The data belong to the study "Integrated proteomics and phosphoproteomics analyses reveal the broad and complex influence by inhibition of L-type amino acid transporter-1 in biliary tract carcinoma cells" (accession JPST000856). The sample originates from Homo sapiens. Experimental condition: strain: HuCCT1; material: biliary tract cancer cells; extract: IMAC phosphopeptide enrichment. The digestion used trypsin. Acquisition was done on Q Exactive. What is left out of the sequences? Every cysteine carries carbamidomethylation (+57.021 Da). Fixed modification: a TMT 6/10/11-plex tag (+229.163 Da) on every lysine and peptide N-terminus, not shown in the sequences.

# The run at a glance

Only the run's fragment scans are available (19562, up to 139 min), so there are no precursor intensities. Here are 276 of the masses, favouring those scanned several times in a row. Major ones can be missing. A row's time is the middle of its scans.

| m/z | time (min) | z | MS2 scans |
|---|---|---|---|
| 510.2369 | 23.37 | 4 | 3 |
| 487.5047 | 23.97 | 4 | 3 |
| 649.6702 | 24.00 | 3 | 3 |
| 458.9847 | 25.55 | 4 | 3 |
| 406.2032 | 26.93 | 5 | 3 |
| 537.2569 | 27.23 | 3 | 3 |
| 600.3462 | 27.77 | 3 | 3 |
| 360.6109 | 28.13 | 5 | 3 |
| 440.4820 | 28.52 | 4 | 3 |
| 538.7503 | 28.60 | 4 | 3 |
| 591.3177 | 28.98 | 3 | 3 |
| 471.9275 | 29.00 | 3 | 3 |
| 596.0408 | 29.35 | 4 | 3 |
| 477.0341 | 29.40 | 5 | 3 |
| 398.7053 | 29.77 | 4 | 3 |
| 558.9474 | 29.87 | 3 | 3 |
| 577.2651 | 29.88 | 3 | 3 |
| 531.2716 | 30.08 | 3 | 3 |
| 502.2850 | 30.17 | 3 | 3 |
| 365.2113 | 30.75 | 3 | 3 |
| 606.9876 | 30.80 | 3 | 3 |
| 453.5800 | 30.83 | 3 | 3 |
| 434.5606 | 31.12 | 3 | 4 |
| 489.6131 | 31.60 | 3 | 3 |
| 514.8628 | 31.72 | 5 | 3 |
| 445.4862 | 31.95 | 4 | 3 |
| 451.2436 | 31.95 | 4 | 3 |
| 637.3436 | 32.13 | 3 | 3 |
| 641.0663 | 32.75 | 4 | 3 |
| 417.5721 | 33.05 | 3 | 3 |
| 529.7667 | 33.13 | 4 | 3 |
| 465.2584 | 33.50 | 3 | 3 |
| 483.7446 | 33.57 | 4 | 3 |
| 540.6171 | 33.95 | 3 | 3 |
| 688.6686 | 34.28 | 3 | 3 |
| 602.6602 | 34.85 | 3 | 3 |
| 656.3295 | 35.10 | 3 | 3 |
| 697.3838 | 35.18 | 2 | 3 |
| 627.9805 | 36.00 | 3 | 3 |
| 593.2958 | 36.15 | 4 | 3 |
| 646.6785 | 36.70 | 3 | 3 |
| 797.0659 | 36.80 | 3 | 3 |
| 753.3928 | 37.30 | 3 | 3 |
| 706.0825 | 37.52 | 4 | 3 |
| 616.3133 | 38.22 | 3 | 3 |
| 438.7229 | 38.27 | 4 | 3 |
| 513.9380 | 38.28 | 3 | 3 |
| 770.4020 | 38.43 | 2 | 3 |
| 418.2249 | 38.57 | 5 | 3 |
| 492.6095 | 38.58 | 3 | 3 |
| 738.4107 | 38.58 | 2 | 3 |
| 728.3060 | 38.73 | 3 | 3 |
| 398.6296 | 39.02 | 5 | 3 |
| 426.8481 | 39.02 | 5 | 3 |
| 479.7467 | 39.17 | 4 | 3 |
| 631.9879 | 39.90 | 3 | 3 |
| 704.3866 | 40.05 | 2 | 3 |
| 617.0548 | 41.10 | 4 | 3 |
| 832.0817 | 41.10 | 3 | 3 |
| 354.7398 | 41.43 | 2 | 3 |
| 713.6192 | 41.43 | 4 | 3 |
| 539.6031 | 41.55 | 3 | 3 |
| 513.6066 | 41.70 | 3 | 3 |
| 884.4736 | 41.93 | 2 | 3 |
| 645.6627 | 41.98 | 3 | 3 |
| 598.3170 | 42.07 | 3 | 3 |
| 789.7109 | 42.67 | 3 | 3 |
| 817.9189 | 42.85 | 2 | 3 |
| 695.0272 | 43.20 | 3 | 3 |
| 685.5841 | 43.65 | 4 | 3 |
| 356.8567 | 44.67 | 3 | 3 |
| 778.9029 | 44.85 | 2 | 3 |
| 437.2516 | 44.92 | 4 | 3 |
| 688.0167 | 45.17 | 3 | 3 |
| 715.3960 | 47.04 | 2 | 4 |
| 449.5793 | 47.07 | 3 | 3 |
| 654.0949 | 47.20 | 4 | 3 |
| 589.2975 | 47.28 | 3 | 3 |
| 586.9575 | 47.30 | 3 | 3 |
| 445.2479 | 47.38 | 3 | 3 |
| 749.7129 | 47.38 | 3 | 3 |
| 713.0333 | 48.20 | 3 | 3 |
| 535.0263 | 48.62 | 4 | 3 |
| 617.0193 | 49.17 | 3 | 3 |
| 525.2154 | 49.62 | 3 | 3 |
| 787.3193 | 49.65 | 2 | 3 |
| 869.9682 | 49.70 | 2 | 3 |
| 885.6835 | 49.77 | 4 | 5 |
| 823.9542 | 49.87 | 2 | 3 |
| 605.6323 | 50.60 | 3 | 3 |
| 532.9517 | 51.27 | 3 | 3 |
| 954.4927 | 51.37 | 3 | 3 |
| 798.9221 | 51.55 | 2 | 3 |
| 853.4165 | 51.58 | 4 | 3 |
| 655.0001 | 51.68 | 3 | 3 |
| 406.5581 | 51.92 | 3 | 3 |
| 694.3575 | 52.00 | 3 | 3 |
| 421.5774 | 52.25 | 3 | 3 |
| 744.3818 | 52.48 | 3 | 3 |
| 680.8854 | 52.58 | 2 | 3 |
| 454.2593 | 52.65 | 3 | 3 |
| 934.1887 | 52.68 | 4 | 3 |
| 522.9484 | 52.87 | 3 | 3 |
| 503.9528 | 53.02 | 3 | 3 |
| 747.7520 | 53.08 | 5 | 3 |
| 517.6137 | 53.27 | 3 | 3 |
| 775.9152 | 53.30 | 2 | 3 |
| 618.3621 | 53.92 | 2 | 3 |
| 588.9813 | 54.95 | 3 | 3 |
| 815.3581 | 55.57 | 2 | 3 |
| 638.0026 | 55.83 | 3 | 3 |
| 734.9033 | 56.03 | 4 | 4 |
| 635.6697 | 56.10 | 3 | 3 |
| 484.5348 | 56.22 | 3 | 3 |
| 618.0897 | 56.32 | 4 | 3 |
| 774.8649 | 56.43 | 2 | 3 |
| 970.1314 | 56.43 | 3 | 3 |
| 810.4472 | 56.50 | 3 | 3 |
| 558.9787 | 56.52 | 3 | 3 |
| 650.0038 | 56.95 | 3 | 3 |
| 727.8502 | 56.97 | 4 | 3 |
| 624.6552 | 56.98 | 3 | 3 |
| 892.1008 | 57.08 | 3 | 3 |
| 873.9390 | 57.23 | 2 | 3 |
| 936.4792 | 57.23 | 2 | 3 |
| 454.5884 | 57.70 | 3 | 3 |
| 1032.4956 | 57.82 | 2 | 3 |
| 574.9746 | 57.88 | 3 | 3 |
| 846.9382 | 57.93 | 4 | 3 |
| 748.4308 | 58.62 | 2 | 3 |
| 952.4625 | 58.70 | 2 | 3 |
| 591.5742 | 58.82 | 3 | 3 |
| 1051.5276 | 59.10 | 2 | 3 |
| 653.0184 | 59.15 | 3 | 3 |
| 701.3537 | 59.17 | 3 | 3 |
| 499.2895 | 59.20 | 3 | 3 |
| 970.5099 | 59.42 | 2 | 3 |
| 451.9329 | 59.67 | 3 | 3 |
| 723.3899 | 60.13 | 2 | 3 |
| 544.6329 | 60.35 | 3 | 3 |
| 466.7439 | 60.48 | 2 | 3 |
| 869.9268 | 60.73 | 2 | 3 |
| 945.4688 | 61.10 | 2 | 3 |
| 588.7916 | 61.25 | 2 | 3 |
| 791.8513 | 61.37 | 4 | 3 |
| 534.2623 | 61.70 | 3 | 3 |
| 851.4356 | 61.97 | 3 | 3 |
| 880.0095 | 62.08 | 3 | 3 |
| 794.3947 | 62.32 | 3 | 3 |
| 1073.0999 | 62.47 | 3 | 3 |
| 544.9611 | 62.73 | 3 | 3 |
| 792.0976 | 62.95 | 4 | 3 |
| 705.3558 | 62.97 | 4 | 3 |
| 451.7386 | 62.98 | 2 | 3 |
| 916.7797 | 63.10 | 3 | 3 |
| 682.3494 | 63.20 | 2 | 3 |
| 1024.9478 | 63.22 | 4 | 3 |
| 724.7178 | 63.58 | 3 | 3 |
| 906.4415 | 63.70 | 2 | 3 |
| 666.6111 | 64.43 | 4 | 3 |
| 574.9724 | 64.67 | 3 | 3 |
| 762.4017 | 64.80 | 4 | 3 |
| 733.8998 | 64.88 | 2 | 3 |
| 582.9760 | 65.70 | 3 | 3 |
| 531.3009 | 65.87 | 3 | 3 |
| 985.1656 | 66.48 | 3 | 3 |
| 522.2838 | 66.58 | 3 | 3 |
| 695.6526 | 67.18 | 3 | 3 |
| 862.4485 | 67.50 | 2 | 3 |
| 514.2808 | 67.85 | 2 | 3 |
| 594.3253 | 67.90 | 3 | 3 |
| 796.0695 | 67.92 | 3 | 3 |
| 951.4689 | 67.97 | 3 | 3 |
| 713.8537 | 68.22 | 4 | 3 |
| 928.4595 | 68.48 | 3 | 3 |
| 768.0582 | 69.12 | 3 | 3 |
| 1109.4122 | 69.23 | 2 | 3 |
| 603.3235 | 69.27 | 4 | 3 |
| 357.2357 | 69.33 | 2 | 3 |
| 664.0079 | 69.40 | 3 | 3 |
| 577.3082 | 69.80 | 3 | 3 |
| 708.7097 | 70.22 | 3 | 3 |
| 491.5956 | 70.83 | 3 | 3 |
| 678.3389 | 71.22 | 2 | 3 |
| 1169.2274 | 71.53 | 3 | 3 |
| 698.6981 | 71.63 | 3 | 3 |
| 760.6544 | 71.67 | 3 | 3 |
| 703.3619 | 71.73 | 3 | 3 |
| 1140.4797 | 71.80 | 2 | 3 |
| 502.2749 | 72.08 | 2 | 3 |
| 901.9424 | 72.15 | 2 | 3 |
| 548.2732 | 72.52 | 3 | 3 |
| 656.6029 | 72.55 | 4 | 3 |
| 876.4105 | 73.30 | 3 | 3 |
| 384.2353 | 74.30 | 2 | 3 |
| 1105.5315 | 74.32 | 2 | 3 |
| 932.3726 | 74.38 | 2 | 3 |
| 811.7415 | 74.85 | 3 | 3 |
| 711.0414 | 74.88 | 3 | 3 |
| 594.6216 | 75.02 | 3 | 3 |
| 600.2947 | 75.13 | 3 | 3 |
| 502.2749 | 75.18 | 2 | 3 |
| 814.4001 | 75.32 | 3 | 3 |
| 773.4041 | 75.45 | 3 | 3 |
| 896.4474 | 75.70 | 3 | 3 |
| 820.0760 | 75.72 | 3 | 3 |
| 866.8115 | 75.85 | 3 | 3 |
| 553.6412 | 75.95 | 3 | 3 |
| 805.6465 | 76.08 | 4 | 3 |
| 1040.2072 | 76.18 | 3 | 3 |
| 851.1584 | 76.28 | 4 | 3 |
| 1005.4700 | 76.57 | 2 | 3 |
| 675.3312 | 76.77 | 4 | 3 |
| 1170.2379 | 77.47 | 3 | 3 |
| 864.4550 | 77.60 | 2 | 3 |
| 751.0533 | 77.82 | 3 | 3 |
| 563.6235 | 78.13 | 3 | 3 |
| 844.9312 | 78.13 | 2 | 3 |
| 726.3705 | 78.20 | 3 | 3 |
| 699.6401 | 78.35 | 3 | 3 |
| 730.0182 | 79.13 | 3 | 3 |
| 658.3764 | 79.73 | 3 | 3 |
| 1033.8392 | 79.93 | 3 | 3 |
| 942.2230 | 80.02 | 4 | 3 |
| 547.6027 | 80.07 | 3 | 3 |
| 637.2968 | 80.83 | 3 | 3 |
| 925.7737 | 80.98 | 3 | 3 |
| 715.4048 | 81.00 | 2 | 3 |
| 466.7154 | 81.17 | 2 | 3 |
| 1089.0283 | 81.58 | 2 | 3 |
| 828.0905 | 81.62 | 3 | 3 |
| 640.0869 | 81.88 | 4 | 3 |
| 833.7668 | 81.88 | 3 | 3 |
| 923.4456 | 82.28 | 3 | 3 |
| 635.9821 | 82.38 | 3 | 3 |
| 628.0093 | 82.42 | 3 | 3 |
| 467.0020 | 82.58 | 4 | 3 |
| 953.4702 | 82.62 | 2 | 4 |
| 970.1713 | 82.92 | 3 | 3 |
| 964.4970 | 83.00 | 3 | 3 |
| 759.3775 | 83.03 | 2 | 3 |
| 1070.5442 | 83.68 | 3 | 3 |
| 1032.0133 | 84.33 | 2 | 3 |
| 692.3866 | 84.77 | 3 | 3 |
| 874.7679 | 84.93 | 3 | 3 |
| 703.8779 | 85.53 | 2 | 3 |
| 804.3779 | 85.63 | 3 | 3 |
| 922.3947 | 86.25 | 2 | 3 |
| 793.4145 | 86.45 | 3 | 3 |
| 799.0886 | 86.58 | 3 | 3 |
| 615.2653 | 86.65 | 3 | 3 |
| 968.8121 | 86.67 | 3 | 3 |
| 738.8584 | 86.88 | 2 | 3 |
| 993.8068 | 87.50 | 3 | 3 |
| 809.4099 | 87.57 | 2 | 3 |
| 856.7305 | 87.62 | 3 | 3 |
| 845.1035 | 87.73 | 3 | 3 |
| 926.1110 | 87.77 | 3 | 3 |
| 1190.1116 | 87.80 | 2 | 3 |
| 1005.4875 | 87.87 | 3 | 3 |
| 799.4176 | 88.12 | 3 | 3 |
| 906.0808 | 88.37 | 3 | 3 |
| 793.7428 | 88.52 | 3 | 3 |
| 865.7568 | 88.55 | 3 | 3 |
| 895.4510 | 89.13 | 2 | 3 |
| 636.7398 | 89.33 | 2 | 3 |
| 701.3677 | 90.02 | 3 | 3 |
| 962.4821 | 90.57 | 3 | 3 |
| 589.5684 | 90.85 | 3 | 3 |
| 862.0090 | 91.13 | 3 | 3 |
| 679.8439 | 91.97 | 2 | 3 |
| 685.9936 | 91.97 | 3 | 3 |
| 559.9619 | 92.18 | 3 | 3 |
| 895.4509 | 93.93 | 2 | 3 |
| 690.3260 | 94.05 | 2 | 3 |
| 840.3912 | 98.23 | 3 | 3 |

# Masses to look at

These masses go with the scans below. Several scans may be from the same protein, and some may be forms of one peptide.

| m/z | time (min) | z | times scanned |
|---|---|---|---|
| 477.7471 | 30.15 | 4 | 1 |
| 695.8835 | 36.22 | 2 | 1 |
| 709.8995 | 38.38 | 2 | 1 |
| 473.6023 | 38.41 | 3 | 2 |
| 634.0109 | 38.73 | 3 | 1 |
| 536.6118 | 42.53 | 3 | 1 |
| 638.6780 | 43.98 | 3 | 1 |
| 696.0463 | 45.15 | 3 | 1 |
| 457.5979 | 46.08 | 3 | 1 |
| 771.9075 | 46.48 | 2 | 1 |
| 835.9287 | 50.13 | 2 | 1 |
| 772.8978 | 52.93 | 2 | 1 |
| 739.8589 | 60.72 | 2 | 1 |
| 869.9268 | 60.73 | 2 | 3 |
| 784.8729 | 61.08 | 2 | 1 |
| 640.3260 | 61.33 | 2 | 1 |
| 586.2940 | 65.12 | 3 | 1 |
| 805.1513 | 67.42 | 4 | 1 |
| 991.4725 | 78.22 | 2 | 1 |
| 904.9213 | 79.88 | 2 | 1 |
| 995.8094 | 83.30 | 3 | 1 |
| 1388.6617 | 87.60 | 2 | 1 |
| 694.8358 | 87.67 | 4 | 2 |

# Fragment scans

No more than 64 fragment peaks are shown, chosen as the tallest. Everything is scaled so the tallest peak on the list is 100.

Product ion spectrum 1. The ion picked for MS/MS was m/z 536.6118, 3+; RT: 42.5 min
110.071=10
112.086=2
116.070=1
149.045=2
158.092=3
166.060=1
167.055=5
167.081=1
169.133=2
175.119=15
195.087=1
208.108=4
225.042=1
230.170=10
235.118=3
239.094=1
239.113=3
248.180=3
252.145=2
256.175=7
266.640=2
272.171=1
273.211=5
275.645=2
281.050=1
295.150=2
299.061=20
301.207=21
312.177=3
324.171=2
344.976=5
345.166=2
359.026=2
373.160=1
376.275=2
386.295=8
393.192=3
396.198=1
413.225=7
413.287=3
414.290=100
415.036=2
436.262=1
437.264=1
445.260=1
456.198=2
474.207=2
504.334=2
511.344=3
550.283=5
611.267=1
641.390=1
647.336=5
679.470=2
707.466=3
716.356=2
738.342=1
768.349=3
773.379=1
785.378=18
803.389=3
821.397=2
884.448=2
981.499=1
Suggested sequence: ALPPVSS[Phospho]PHTHR (90%) or ALPPVS[Phospho]SPHTHR (10%)
Same sequence; the site is what is uncertain.
Protein: Epidermal growth factor receptor kinase substrate 8-like protein 2 (EPS8L2, Q9H6S3)
Explained peaks under the best match: y1 = 175.12 | y2 = 312.18 | y3 = 413.23 | y4 = 550.28 | y4++ = 275.65 | y5 = 647.34 | y5++ = 324.17 | b1 = 301.21 | b2 = 414.29 | b3 = 511.34 | b5 = 707.47 | y1-NH3 = 158.09 | y2-NH3 = 295.15 | y3-NH3 = 396.20 | y4-H2O++ = 266.64 | y6-H3PO4 = 716.36 | y7-H3PO4 = 803.39 | a1 = 273.21 | a2 = 386.30 | a5 = 679.47 | int PH = 235.12 | int HT = 239.11 | imm(H) = 110.07 | imm(R-NH3) = 112.09 | whole tag = 230.17

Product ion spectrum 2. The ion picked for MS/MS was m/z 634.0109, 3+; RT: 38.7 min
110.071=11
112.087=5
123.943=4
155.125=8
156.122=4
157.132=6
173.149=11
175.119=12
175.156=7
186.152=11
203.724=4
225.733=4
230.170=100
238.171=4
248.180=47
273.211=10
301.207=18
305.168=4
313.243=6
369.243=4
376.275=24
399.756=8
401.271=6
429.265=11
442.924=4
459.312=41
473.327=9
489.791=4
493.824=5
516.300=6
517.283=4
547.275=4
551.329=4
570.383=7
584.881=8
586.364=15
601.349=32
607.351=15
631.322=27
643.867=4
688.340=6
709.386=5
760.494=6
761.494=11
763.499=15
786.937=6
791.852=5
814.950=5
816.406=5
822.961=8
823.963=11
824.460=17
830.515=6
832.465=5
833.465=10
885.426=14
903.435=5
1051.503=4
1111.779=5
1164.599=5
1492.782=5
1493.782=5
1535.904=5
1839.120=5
Suggested sequence: AQSDGQS[Phospho]PSKK (95%)
Protein: A-kinase anchor protein 9 (AKAP9, Q99996)
Explained peaks: y1 = 376.28 | y4++ = 459.31 | b1 = 301.21 | b2 = 429.27 | b3 = 516.30 | b4 = 631.32 | b5 = 688.34 | b6 = 816.41 | y5-H3PO4++ = 493.82 | y7-H3PO4++ = 586.36 | b7-H3PO4 = 885.43 | a1 = 273.21 | a2 = 401.27 | precursor-H3PO4+++ = 601.35 | whole tag = 230.17

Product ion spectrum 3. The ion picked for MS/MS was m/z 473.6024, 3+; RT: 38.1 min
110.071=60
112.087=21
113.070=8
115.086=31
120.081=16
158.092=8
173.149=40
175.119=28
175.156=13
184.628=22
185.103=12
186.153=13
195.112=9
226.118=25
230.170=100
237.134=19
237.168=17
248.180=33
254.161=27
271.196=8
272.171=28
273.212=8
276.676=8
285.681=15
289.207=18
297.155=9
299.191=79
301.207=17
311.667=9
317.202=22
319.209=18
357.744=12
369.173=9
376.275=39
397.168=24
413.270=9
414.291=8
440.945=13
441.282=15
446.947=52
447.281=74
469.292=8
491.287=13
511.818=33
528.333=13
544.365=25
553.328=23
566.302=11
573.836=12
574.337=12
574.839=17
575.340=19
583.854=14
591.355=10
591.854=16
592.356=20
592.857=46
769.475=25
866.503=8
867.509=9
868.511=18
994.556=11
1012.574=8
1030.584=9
Suggested sequence: S[Phospho]PRPQAPK (75%)
Protein: Nucleolar and coiled-body phosphoprotein 1 (NOLC1, Q14978), if the peptide is right
Explained peaks: y1 = 376.28 | y2++ = 237.17 | y3 = 544.37 | y5 = 769.48 | y7++ = 511.82 | b1 = 397.17 | b3-H3PO4++ = 276.68 | a1 = 369.17 | precursor-H3PO4+++ = 440.95 | imm(R-NH3) = 112.09 | whole tag = 230.17 | precursor-H3PO4+++ isotope = 441.28

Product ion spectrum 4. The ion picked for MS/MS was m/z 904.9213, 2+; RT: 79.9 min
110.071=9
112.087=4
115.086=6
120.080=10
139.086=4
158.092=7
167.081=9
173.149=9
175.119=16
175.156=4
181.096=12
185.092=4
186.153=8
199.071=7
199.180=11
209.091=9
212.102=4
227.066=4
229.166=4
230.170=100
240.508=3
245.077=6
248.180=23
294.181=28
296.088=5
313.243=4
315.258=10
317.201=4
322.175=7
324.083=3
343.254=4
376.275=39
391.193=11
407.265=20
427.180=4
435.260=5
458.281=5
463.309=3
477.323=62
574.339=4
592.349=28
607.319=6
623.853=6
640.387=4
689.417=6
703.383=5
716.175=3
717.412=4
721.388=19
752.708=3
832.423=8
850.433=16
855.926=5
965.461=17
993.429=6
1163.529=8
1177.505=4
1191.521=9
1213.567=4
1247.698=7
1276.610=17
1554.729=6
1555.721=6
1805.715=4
Suggested sequence: unknown

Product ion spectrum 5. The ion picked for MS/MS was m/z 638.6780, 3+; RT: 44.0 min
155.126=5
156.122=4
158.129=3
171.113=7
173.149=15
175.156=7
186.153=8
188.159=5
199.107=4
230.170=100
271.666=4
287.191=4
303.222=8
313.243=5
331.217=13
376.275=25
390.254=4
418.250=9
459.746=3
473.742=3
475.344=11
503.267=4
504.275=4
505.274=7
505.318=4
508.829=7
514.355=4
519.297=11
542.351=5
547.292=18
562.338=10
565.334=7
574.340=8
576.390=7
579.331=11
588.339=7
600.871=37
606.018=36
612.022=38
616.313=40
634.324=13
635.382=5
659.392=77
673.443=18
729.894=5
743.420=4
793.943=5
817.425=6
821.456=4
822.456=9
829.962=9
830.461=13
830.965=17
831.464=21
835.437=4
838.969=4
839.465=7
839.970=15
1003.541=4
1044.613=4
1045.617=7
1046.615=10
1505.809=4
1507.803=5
Suggested sequence: TSES[Phospho]PSKPGEK (90%) or TSESPS[Phospho]KPGEK (10%)
Same sequence; the site is what is uncertain.
Protein: Isoform 5 of Calpastatin (CAST, P20810-5)
Explained peaks under the best match: y1 = 376.28 | y2 = 505.32 | y3 = 562.34 | y4 = 659.39 | y5++ = 508.83 | y7++ = 600.87 | b1 = 331.22 | b2 = 418.25 | b3 = 547.29 | y8-H3PO4++ = 635.38 | y10-H3PO4++ = 743.42 | b4-H3PO4 = 616.31 | b7-H3PO4++ = 579.33 | a1 = 303.22 | a2 = 390.25 | a3 = 519.30 | precursor-H3PO4+++ = 606.02 | int PSK = 542.35 | whole tag = 230.17

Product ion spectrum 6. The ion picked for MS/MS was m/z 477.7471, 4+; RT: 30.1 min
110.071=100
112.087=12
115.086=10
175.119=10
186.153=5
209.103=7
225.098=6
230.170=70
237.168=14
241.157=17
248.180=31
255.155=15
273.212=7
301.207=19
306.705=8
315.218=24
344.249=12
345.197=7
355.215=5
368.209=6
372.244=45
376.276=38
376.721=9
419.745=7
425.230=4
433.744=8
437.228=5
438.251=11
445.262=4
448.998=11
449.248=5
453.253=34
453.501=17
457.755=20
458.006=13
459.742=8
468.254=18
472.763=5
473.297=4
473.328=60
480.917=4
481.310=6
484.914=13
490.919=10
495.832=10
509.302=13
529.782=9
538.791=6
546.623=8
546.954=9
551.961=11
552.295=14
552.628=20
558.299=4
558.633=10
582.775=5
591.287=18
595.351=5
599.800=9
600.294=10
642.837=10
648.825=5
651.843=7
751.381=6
Suggested sequence: AAHSRNS[Phospho]MDRPK (98%)
Protein: Ensconsin (MAP7, Q14244)
Explained peaks: y1 = 376.28 | y2 = 473.33 | y2++ = 237.17 | y3++ = 315.22 | y5++ = 438.25 | b1 = 301.21 | b2 = 372.24 | b3 = 509.30 | b3++ = 255.16 | b5++ = 376.72 | b6++ = 433.74 | y3-NH3++ = 306.71 | y6-H3PO4++ = 472.76 | y7-H3PO4++ = 529.78 | b5-NH3++ = 368.21 | b6-NH3++ = 425.23 | b7-H3PO4++ = 468.25 | b9-H3PO4++ = 591.29 | a1 = 273.21 | a2 = 344.25 | a3 = 481.31 | precursor-H3PO4++++ = 453.25 | int AH = 209.10 | int HS = 225.10 | imm(H) = 110.07 | imm(R-NH3) = 112.09 | whole tag = 230.17 | precursor-H3PO4++++ isotope = 453.50

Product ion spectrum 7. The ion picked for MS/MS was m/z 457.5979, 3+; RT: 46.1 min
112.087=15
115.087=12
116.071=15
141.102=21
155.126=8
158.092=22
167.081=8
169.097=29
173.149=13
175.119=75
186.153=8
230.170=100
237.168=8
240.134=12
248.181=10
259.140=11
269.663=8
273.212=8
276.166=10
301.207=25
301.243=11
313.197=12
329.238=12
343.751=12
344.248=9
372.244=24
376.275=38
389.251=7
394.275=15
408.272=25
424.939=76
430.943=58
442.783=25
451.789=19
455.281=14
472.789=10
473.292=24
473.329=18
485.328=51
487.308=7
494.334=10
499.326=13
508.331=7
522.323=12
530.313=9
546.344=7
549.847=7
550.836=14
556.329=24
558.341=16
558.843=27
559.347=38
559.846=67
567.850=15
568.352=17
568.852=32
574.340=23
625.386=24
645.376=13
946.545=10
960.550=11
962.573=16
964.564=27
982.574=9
Suggested sequence: VKES[Phospho]ITR (99%)
Protein: Filamin-A (FLNA, P21333) (or a close relative)
Explained peaks: y1 = 175.12 | y2 = 276.17 | y3 = 389.25 | b1 = 329.24 | b2++ = 343.75 | b3++ = 408.27 | y1-NH3 = 158.09 | y2-NH3 = 259.14 | y6-H3PO4++ = 472.79 | b4-H3PO4++ = 442.78 | b5-H3PO4++ = 499.33 | b6-H3PO4++ = 549.85 | a1 = 301.24 | precursor-H3PO4+++ = 424.94 | imm(R-NH3) = 112.09 | whole tag = 230.17

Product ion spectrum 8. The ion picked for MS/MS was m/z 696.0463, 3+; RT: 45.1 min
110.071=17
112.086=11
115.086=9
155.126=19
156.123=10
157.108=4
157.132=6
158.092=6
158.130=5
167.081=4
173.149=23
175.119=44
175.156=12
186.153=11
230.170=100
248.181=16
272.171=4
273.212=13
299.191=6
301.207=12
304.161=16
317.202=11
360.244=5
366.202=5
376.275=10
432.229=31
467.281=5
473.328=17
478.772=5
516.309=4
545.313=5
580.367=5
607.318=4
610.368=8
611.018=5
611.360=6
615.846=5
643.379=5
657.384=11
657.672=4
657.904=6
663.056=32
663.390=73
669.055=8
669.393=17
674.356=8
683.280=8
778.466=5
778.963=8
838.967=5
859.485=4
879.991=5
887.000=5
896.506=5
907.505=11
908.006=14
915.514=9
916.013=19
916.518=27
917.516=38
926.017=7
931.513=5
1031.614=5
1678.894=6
Suggested sequence: SDIEKPKS[Phospho]EER via the M+1 peak (99%)
Protein: Zinc finger CCHC domain-containing protein 7 (ZCCHC7, Q8N3Z6)
Explained peaks: y1 = 175.12 | y2 = 304.16 | b1 = 317.20 | b2 = 432.23 | b3 = 545.31 | b4 = 674.36 | b5 = 1031.61 | b5++ = 516.31 | y1-H2O = 157.11 | y1-NH3 = 158.09 | y5-H3PO4 = 859.49 | y6-H3PO4++ = 478.77 | y9-H3PO4++ = 778.47 | precursor-H3PO4+++ = 663.06 | imm(R-NH3) = 112.09 | whole tag = 230.17 | precursor-H3PO4+++ isotope = 663.39 | y9-H3PO4++ isotope = 778.96

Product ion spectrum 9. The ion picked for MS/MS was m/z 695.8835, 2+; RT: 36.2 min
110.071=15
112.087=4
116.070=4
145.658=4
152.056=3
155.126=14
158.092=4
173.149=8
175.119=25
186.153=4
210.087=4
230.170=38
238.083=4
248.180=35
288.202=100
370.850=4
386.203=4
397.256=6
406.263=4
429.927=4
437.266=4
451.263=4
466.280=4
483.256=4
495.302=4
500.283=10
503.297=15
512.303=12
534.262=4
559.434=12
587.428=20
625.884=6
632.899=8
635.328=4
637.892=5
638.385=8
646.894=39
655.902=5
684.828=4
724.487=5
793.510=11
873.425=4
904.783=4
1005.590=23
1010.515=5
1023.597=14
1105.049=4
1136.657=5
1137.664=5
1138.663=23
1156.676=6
Suggested sequence: KHS[Phospho]PDLR (99%)
Protein: MAX gene-associated protein (MGA, Q8IWI9)
Explained peaks: y1 = 175.12 | y2 = 288.20 | y4 = 500.28 | b1 = 587.43 | b2 = 724.49 | y1-NH3 = 158.09 | y3-NH3 = 386.20 | y4-NH3 = 483.26 | b3-H3PO4 = 793.51 | b5-H3PO4 = 1005.59 | b5-H3PO4++ = 503.30 | a1 = 559.43 | precursor-H3PO4++ = 646.89 | imm(H) = 110.07 | imm(R-NH3) = 112.09 | whole tag = 230.17

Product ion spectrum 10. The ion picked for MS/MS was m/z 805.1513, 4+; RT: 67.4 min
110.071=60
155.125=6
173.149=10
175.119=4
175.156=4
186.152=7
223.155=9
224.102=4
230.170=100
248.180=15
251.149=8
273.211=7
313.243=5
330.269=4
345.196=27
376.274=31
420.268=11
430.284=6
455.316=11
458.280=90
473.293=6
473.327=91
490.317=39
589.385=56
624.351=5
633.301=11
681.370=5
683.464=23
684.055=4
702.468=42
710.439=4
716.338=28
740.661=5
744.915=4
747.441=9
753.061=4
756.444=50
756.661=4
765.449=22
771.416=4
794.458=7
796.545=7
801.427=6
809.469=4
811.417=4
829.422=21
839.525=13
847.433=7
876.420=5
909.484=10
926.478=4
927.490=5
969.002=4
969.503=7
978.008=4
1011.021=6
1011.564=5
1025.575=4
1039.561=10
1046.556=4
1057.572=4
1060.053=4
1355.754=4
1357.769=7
Suggested sequence: not identified

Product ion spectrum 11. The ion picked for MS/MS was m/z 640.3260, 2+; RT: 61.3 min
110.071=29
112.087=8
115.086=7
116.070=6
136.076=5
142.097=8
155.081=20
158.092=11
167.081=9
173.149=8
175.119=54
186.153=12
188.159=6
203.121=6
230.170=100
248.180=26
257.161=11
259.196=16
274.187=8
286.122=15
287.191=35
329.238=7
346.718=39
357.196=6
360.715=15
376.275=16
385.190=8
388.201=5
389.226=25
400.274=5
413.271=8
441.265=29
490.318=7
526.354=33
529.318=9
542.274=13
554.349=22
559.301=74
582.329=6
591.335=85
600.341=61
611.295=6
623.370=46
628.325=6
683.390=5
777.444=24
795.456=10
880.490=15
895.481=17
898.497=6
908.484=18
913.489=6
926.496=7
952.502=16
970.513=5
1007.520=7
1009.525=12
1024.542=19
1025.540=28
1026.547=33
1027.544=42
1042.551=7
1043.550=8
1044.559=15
Suggested sequence: GPGLS[Phospho]PGMVR (99%)
Protein: Filamin-A (FLNA, P21333)
Explained peaks: y1 = 175.12 | y2 = 274.19 | y5 = 559.30 | b1 = 287.19 | b3 = 441.27 | b4 = 554.35 | y1-NH3 = 158.09 | y2-NH3 = 257.16 | y3-NH3 = 388.20 | y5-NH3 = 542.27 | y6-H3PO4 = 628.33 | y9-H3PO4 = 895.48 | b5-H3PO4 = 623.37 | b7-H3PO4 = 777.44 | b8-H3PO4 = 908.48 | a1 = 259.20 | a3 = 413.27 | a4 = 526.35 | precursor-H3PO4++ = 591.34 | int PGM = 286.12 | int PGMV = 385.19 | imm(R-NH3) = 112.09 | whole tag = 230.17

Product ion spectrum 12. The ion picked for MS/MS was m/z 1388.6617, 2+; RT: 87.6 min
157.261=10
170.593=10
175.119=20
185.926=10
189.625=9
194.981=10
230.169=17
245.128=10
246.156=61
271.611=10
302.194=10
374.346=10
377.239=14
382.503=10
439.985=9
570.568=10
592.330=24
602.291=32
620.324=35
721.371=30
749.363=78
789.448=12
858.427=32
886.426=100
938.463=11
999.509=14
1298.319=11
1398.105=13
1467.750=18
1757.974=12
Suggested sequence: FNEEHIPDSPFVVPVAS[Phospho]PSGDAR (85%)
Protein: Filamin-A (FLNA, P21333)
Explained peaks: y1 = 175.12 | y2 = 246.16 | y6 = 602.29 | b1 = 377.24 | b3 = 620.32 | b4 = 749.36 | b5 = 886.43 | b6 = 999.51 | y10-H3PO4 = 938.46 | y15-H3PO4 = 1467.75 | a3 = 592.33 | a4 = 721.37 | a5 = 858.43 | int PF = 245.13 | whole tag = 230.17

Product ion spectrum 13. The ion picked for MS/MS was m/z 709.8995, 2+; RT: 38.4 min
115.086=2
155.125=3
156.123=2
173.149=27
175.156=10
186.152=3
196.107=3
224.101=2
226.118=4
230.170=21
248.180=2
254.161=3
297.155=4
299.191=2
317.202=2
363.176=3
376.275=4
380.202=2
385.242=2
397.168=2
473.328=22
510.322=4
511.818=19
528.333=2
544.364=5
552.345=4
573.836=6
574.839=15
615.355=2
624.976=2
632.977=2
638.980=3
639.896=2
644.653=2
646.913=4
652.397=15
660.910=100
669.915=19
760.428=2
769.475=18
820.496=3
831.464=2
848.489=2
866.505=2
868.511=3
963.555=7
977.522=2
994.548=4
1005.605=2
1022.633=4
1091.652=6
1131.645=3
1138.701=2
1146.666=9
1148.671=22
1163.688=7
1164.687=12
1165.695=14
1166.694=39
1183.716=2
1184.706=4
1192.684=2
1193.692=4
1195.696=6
Suggested sequence: S[Phospho]PRPQAPK (99%)
Protein: Nucleolar and coiled-body phosphoprotein 1 (NOLC1, Q14978)
Explained peaks: y1 = 376.28 | y2 = 473.33 | y3 = 544.36 | y5 = 769.48 | y5++ = 385.24 | y7 = 1022.63 | y7++ = 511.82 | b1 = 397.17 | y7-NH3 = 1005.61 | b3-H3PO4 = 552.35 | b6-H3PO4 = 848.49 | precursor-H3PO4++ = 660.91 | int PQA = 297.16 | whole tag = 230.17

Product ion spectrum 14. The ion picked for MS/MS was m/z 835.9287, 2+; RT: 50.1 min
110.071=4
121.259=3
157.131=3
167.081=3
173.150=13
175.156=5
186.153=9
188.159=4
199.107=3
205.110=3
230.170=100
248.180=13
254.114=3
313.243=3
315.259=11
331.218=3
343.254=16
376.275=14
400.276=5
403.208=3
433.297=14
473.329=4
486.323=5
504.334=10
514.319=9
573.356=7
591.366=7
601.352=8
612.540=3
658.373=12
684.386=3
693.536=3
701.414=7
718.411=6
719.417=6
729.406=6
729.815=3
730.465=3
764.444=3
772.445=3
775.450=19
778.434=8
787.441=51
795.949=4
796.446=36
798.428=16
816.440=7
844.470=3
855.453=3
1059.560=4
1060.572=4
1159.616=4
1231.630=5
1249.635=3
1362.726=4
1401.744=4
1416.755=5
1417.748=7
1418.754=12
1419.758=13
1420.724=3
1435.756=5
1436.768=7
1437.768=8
Suggested sequence: LGNSGAS[Phospho]PSSAGK (95%)
Protein: MAX gene-associated protein (MGA, Q8IWI9)
Explained peaks: y1 = 376.28 | y2 = 433.30 | y3 = 504.33 | y4 = 591.37 | y6 = 775.45 | b1 = 343.25 | b2 = 400.28 | b3 = 514.32 | b4 = 601.35 | b5 = 658.37 | b6 = 729.41 | y4-H2O = 573.36 | y7-H3PO4 = 844.47 | y10-H3PO4 = 1059.56 | b7-H3PO4 = 798.43 | a1 = 315.26 | a3 = 486.32 | a6 = 701.41 | whole tag = 230.17 | y10-H3PO4 isotope = 1060.57

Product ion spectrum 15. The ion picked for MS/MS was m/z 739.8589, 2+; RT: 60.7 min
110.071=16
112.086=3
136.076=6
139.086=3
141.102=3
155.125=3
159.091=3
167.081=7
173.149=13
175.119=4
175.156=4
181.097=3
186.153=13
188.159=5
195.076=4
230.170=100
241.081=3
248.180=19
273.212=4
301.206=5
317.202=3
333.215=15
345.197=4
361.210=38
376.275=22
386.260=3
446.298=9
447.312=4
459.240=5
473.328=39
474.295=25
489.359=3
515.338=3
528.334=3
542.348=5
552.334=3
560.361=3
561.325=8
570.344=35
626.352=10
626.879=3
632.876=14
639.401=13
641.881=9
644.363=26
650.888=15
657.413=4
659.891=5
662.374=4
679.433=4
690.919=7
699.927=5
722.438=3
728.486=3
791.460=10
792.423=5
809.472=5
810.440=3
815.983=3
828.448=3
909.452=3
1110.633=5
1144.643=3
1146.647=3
Suggested sequence: MIST[Phospho]PS[Phospho]PK (98%)
Protein: Nuclear cap-binding protein subunit 3 (NCBP3, Q53F19)
Explained peaks: y1 = 376.28 | y2 = 473.33 | b1 = 361.21 | b2 = 474.30 | b3 = 561.33 | y3-H3PO4 = 542.35 | y4-H3PO4 = 639.40 | b4-H3PO4 = 644.36 | a1 = 333.22 | a2 = 446.30 | whole tag = 230.17

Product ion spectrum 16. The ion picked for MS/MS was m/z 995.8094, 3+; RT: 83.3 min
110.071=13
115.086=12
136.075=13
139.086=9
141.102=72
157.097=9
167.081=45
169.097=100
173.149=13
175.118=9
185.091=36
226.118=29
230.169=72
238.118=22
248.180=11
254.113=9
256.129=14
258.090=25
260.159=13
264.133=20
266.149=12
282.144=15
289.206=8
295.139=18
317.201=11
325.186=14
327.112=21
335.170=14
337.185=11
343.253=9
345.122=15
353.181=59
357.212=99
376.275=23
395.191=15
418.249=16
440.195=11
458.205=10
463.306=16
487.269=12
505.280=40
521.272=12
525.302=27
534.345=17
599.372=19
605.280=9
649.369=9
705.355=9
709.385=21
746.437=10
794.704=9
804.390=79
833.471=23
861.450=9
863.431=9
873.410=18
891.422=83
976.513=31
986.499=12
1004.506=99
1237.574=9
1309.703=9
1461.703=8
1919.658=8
Suggested sequence: STSPSDSLPCSLAGSPAPS[Phospho]PAPSPAPAGL (65%) or STSPSDSLPCSLAGS[Phospho]PAPSPAPSPAPAGL (25%)
Same sequence; the site is what is uncertain.
Protein: Krueppel-like factor 16 (KLF16, Q9BXK1)
Explained peaks under the best match: y3 = 260.16 | y4 = 357.21 | y6 = 525.30 | y8 = 709.39 | b1 = 317.20 | b2 = 418.25 | b3 = 505.28 | b6 = 804.39 | b7 = 891.42 | b8 = 1004.51 | b12 = 1461.70 | b3-H2O = 487.27 | b7-H2O = 873.41 | b8-H2O = 986.50 | a1 = 289.21 | a7 = 863.43 | a8 = 976.51 | int PAG = 226.12 | int SPA-H2O = 238.12 | int SPA = 256.13 | int PSP-H2O = 264.13 | int PAP = 266.15 | int PSP = 282.14 | int PCS-H2O = 327.11 | int PAPA = 337.19 | int PCS = 345.12 | int SPAP = 353.18 | int SLPC = 458.21 | int PAPSPA = 521.27 | whole tag = 230.17

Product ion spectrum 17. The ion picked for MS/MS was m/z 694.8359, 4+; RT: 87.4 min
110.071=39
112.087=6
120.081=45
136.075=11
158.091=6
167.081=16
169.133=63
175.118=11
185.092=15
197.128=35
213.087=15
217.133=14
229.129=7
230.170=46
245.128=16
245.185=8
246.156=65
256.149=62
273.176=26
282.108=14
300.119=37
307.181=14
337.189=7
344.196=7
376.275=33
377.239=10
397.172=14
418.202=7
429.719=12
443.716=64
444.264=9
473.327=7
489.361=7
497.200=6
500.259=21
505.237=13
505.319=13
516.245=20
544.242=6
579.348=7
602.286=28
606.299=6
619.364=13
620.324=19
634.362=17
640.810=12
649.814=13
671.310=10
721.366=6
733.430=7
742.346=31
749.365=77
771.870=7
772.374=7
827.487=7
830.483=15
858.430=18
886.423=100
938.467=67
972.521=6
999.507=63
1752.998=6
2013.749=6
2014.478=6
Same neutral mass as scan 12, in a different charge state and at about the same time. Shared peaks include that scan's b1, b3, b4, b5, b6, y1, y2 and y6.
Suggested sequence: FNEEHIPDSPFVVPVAS[Phospho]PSGDAR (99%)
Protein: Filamin-A (FLNA, P21333)
Explained peaks: y1 = 175.12 | y2 = 246.16 | y4 = 418.20 | y5 = 505.24 | y6 = 602.29 | b1 = 377.24 | b3 = 620.32 | b4 = 749.37 | b5 = 886.42 | b5++ = 443.72 | b6 = 999.51 | b6++ = 500.26 | b8++ = 606.30 | b9++ = 649.81 | b11++ = 771.87 | y1-NH3 = 158.09 | y2-NH3 = 229.13 | y7-H3PO4 = 671.31 | y8-H3PO4 = 742.35 | y10-H3PO4 = 938.47 | b9-H2O++ = 640.81 | a4 = 721.37 | a5 = 858.43 | int SP-H2O = 167.08 | int VP-CO = 169.13 | int SP = 185.09 | int VP = 197.13 | int PD = 213.09 | int PF-CO = 217.13 | int PF = 245.13 | int PDS-H2O = 282.11 | int PDS = 300.12 | int PFV = 344.20 | int PDSP = 397.17 | int PDSPF = 544.24 | imm(H) = 110.07 | imm(R-NH3) = 112.09 | imm(F) = 120.08 | whole tag = 230.17 | b11++ isotope = 772.37

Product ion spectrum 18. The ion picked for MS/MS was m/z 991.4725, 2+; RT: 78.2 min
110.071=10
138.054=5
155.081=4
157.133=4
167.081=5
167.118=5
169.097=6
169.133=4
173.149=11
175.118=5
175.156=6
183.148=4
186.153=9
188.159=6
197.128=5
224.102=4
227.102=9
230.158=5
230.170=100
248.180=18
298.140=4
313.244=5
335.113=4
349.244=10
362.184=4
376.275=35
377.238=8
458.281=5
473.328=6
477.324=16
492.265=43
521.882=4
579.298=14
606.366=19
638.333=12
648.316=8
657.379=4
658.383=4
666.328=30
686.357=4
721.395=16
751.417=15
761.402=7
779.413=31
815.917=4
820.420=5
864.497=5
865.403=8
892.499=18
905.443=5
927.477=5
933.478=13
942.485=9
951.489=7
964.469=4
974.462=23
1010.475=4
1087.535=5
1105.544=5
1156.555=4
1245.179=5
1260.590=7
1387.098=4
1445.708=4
Suggested sequence: FDSSLLSS[Phospho]DDETK (80%) or FDSSLLS[Phospho]SDDETK (15%)
Same sequence; the site is what is uncertain.
Protein: DNA excision repair protein ERCC-5 (ERCC5, P28715)
Explained peaks under the best match: y1 = 376.28 | y2 = 477.32 | y3 = 606.37 | y4 = 721.40 | b1 = 377.24 | b2 = 492.27 | b3 = 579.30 | b4 = 666.33 | b5 = 779.41 | b6 = 892.50 | y6-H3PO4 = 905.44 | b4-H2O = 648.32 | b5-H2O = 761.40 | a1 = 349.24 | a4 = 638.33 | a5 = 751.42 | a6 = 864.50 | precursor-H3PO4++ = 942.49 | whole tag = 230.17

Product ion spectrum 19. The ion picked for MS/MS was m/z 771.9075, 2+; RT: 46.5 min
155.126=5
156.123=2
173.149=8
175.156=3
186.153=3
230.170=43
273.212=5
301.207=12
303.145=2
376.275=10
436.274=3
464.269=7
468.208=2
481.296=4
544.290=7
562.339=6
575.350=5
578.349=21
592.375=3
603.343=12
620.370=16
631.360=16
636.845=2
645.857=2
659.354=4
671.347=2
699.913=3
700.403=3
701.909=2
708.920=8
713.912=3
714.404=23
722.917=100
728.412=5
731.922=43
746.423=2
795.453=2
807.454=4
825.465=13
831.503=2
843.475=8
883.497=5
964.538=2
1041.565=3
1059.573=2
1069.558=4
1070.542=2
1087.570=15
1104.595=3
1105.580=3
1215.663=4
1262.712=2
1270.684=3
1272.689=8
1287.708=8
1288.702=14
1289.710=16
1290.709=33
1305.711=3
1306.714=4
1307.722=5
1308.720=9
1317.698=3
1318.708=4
Suggested sequence: AYRPPS[Phospho]GEK (99%)
Protein: NK-tumor recognition protein (NKTR, P30414)
Explained peaks: y1 = 376.28 | y3 = 562.34 | b1 = 301.21 | b2 = 464.27 | b3 = 620.37 | y4-H3PO4 = 631.36 | y5-H3PO4 = 728.41 | y6-H3PO4 = 825.47 | b3-NH3 = 603.34 | b4-NH3 = 700.40 | b6-H3PO4 = 883.50 | b8-H3PO4 = 1069.56 | a1 = 273.21 | a2 = 436.27 | a3 = 592.38 | precursor-H3PO4++ = 722.92 | whole tag = 230.17

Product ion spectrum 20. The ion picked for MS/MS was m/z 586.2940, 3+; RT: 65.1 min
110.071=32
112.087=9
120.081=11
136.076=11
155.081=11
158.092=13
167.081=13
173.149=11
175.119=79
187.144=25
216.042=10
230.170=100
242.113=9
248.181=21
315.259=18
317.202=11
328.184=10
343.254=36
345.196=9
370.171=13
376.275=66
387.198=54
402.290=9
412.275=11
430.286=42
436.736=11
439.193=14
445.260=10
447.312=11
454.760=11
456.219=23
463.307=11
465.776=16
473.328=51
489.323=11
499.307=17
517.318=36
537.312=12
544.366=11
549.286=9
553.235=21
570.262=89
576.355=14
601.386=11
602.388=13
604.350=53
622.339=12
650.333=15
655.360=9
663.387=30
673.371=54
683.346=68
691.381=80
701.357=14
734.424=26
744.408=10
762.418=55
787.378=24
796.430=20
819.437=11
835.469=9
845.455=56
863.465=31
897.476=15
Suggested sequence: LSSSSATLLNS[Phospho]PDR (99%)
Protein: Ensconsin (MAP7, Q14244)
Explained peaks: y1 = 175.12 | y3 = 387.20 | b1 = 343.25 | b2 = 430.29 | b3 = 517.32 | b4 = 604.35 | b5 = 691.38 | b6 = 762.42 | b7 = 863.47 | y1-NH3 = 158.09 | y3-NH3 = 370.17 | y4-H3PO4 = 456.22 | y5-H3PO4 = 570.26 | y6-H3PO4 = 683.35 | y7-H3PO4 = 796.43 | y7-NH3++ = 439.19 | y8-H3PO4 = 897.48 | b2-H2O = 412.28 | b3-H2O = 499.31 | b5-H2O = 673.37 | b6-H2O = 744.41 | b7-H2O = 845.46 | a1 = 315.26 | a2 = 402.29 | a3 = 489.32 | a4 = 576.36 | a5 = 663.39 | a6 = 734.42 | a7 = 835.47 | imm(R-NH3) = 112.09 | whole tag = 230.17

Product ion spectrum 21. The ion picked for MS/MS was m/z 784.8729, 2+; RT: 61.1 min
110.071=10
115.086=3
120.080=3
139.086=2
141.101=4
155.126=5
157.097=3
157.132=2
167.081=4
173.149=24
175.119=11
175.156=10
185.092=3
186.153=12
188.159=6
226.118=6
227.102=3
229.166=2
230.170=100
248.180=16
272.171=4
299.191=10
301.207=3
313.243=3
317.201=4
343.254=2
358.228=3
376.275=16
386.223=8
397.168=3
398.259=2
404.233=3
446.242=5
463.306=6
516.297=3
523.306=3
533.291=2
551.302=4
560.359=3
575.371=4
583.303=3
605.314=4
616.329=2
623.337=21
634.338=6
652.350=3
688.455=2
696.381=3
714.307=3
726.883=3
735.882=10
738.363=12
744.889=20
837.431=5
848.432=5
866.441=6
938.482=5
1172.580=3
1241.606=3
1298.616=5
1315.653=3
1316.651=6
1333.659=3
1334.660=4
Suggested sequence: S[Phospho]SFTVDCSK (80%) or SSFT[Phospho]VDCSK (15%) or SS[Phospho]FTVDCSK (5%)
Same sequence; the site is what is uncertain.
Protein: Filamin-A (FLNA, P21333)
Explained peaks under the best match: y1 = 376.28 | y2 = 463.31 | y3 = 623.34 | y4 = 738.36 | y5 = 837.43 | y6 = 938.48 | y8 = 1172.58 | b1 = 397.17 | b2-H3PO4 = 386.22 | b3-H3PO4 = 533.29 | b4-H3PO4 = 634.34 | b4-H2O = 714.31 | b6-H3PO4 = 848.43 | precursor-H3PO4++ = 735.88 | imm(F) = 120.08 | whole tag = 230.17

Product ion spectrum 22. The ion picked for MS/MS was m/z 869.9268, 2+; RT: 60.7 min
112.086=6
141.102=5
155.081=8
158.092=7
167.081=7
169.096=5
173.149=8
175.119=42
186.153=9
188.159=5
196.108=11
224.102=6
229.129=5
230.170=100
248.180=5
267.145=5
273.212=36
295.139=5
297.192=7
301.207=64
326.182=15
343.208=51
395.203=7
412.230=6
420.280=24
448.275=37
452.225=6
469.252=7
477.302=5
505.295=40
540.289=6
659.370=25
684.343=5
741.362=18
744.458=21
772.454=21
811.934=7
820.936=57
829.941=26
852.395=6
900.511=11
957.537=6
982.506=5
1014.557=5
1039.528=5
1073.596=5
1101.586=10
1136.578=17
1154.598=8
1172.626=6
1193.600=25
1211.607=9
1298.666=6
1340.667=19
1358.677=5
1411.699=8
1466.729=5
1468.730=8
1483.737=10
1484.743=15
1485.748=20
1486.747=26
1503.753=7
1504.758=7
Suggested sequence: AFGPGLQGGSAGS[Phospho]PAR (99%)
Protein: Filamin-A (FLNA, P21333)
Explained peaks: y1 = 175.12 | y3 = 343.21 | b1 = 301.21 | b2 = 448.28 | b3 = 505.30 | b5 = 659.37 | b6 = 772.45 | b7 = 900.51 | b8 = 957.54 | b9 = 1014.56 | b10 = 1101.59 | b11 = 1172.63 | y1-NH3 = 158.09 | y2-NH3 = 229.13 | y3-NH3 = 326.18 | y4-H3PO4 = 412.23 | y5-H3PO4 = 469.25 | y6-H3PO4 = 540.29 | y8-H3PO4 = 684.34 | y9-H3PO4 = 741.36 | y11-H3PO4 = 982.51 | y12-H3PO4 = 1039.53 | y13-H3PO4 = 1136.58 | y14-H3PO4 = 1193.60 | y15-H3PO4 = 1340.67 | b13-H3PO4 = 1298.67 | a1 = 273.21 | a2 = 420.28 | a3 = 477.30 | a6 = 744.46 | a10 = 1073.60 | precursor-H3PO4++ = 820.94 | int PA-CO = 141.10 | int GP = 155.08 | int PA = 169.10 | imm(R-NH3) = 112.09 | whole tag = 230.17

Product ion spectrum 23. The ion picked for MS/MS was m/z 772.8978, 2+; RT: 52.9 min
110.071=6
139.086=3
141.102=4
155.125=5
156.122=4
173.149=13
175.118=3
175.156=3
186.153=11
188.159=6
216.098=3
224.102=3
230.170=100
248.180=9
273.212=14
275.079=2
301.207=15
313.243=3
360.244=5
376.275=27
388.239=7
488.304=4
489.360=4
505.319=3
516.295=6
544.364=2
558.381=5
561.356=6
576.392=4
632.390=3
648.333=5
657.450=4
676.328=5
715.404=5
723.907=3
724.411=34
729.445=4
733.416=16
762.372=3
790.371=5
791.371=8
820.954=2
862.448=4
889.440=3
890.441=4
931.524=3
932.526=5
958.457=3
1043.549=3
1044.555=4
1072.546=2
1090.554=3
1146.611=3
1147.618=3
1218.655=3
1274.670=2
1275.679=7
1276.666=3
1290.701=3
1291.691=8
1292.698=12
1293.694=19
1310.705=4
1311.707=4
Suggested sequence: ASQCNVS[Phospho]LK (99%)
Protein: CTD small phosphatase-like protein (CTDSPL, O15194)
Explained peaks: y1 = 376.28 | y2 = 489.36 | b1 = 301.21 | b2 = 388.24 | b3 = 516.30 | b4 = 676.33 | b5 = 790.37 | b6 = 889.44 | y3-H3PO4 = 558.38 | y4-H3PO4 = 657.45 | y6-H3PO4 = 931.52 | y8-H3PO4 = 1146.61 | b7-H3PO4 = 958.46 | a1 = 273.21 | a2 = 360.24 | a3 = 488.30 | a4 = 648.33 | a5 = 762.37 | precursor-H3PO4++ = 723.91 | whole tag = 230.17 | y8-H3PO4 isotope = 1147.62

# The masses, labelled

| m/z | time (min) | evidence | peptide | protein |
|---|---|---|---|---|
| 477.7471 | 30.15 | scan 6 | AAHSRNS[Phospho]MDRPK | MAP7 |
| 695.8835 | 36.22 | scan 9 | KHS[Phospho]PDLR | MGA |
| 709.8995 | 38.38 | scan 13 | S[Phospho]PRPQAPK | NOLC1 |
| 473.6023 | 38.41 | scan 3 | S[Phospho]PRPQAPK (uncertain) | NOLC1, if the peptide is right |
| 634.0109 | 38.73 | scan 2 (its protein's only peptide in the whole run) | AQSDGQS[Phospho]PSKK | AKAP9 (rests on one peptide) |
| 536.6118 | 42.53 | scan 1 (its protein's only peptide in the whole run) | ALPPVSS[Phospho]PHTHR (site uncertain) | EPS8L2 (rests on one peptide) |
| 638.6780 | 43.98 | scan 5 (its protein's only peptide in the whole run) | TSES[Phospho]PSKPGEK (site uncertain) | CAST (rests on one peptide) |
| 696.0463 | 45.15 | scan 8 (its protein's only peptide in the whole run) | SDIEKPKS[Phospho]EER via the M+1 peak | ZCCHC7 (rests on one peptide) |
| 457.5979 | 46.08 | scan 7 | VKES[Phospho]ITR | FLNA (or a close relative) |
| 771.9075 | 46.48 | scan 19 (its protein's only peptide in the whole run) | AYRPPS[Phospho]GEK | NKTR (rests on one peptide) |
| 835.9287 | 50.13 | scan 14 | LGNSGAS[Phospho]PSSAGK | MGA |
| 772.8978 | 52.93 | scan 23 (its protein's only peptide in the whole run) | ASQCNVS[Phospho]LK | CTDSPL (rests on one peptide) |
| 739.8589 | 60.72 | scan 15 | MIST[Phospho]PS[Phospho]PK | NCBP3 |
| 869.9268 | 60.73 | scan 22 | AFGPGLQGGSAGS[Phospho]PAR | FLNA |
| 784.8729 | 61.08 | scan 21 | S[Phospho]SFTVDCSK (site uncertain) | FLNA |
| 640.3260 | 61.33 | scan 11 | GPGLS[Phospho]PGMVR | FLNA |
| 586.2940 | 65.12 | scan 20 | LSSSSATLLNS[Phospho]PDR | MAP7 |
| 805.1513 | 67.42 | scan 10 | no label | - |
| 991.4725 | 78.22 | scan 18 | FDSSLLSS[Phospho]DDETK (site uncertain) | ERCC5 |
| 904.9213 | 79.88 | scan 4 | no label | - |
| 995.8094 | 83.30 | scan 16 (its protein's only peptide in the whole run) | STSPSDSLPCSLAGSPAPS[Phospho]PAPSPAPAGL (site uncertain) | KLF16 (rests on one peptide) |
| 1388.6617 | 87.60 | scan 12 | FNEEHIPDSPFVVPVAS[Phospho]PSGDAR | FLNA |
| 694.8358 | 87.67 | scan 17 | FNEEHIPDSPFVVPVAS[Phospho]PSGDAR | FLNA |

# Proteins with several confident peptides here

- Scans 6 and 20: 2 peptides of Ensconsin (MAP7, Q14244). These scans cover residues 199-212 and 262-273 of its 749 residues.
- Scans 7, 11, 12, 17, 21 and 22: 5 peptides of Filamin-A (FLNA, P21333). These scans cover residues 1072-1087, 1455-1464, 2140-2146, 2311-2333 and 2576-2584 of its 2647 residues. 1 of the peptides could also come from a close relative.
- Scans 9 and 14: 2 peptides of MAX gene-associated protein (MGA, Q8IWI9). These scans cover residues 532-538 and 3053-3065 of its 3065 residues.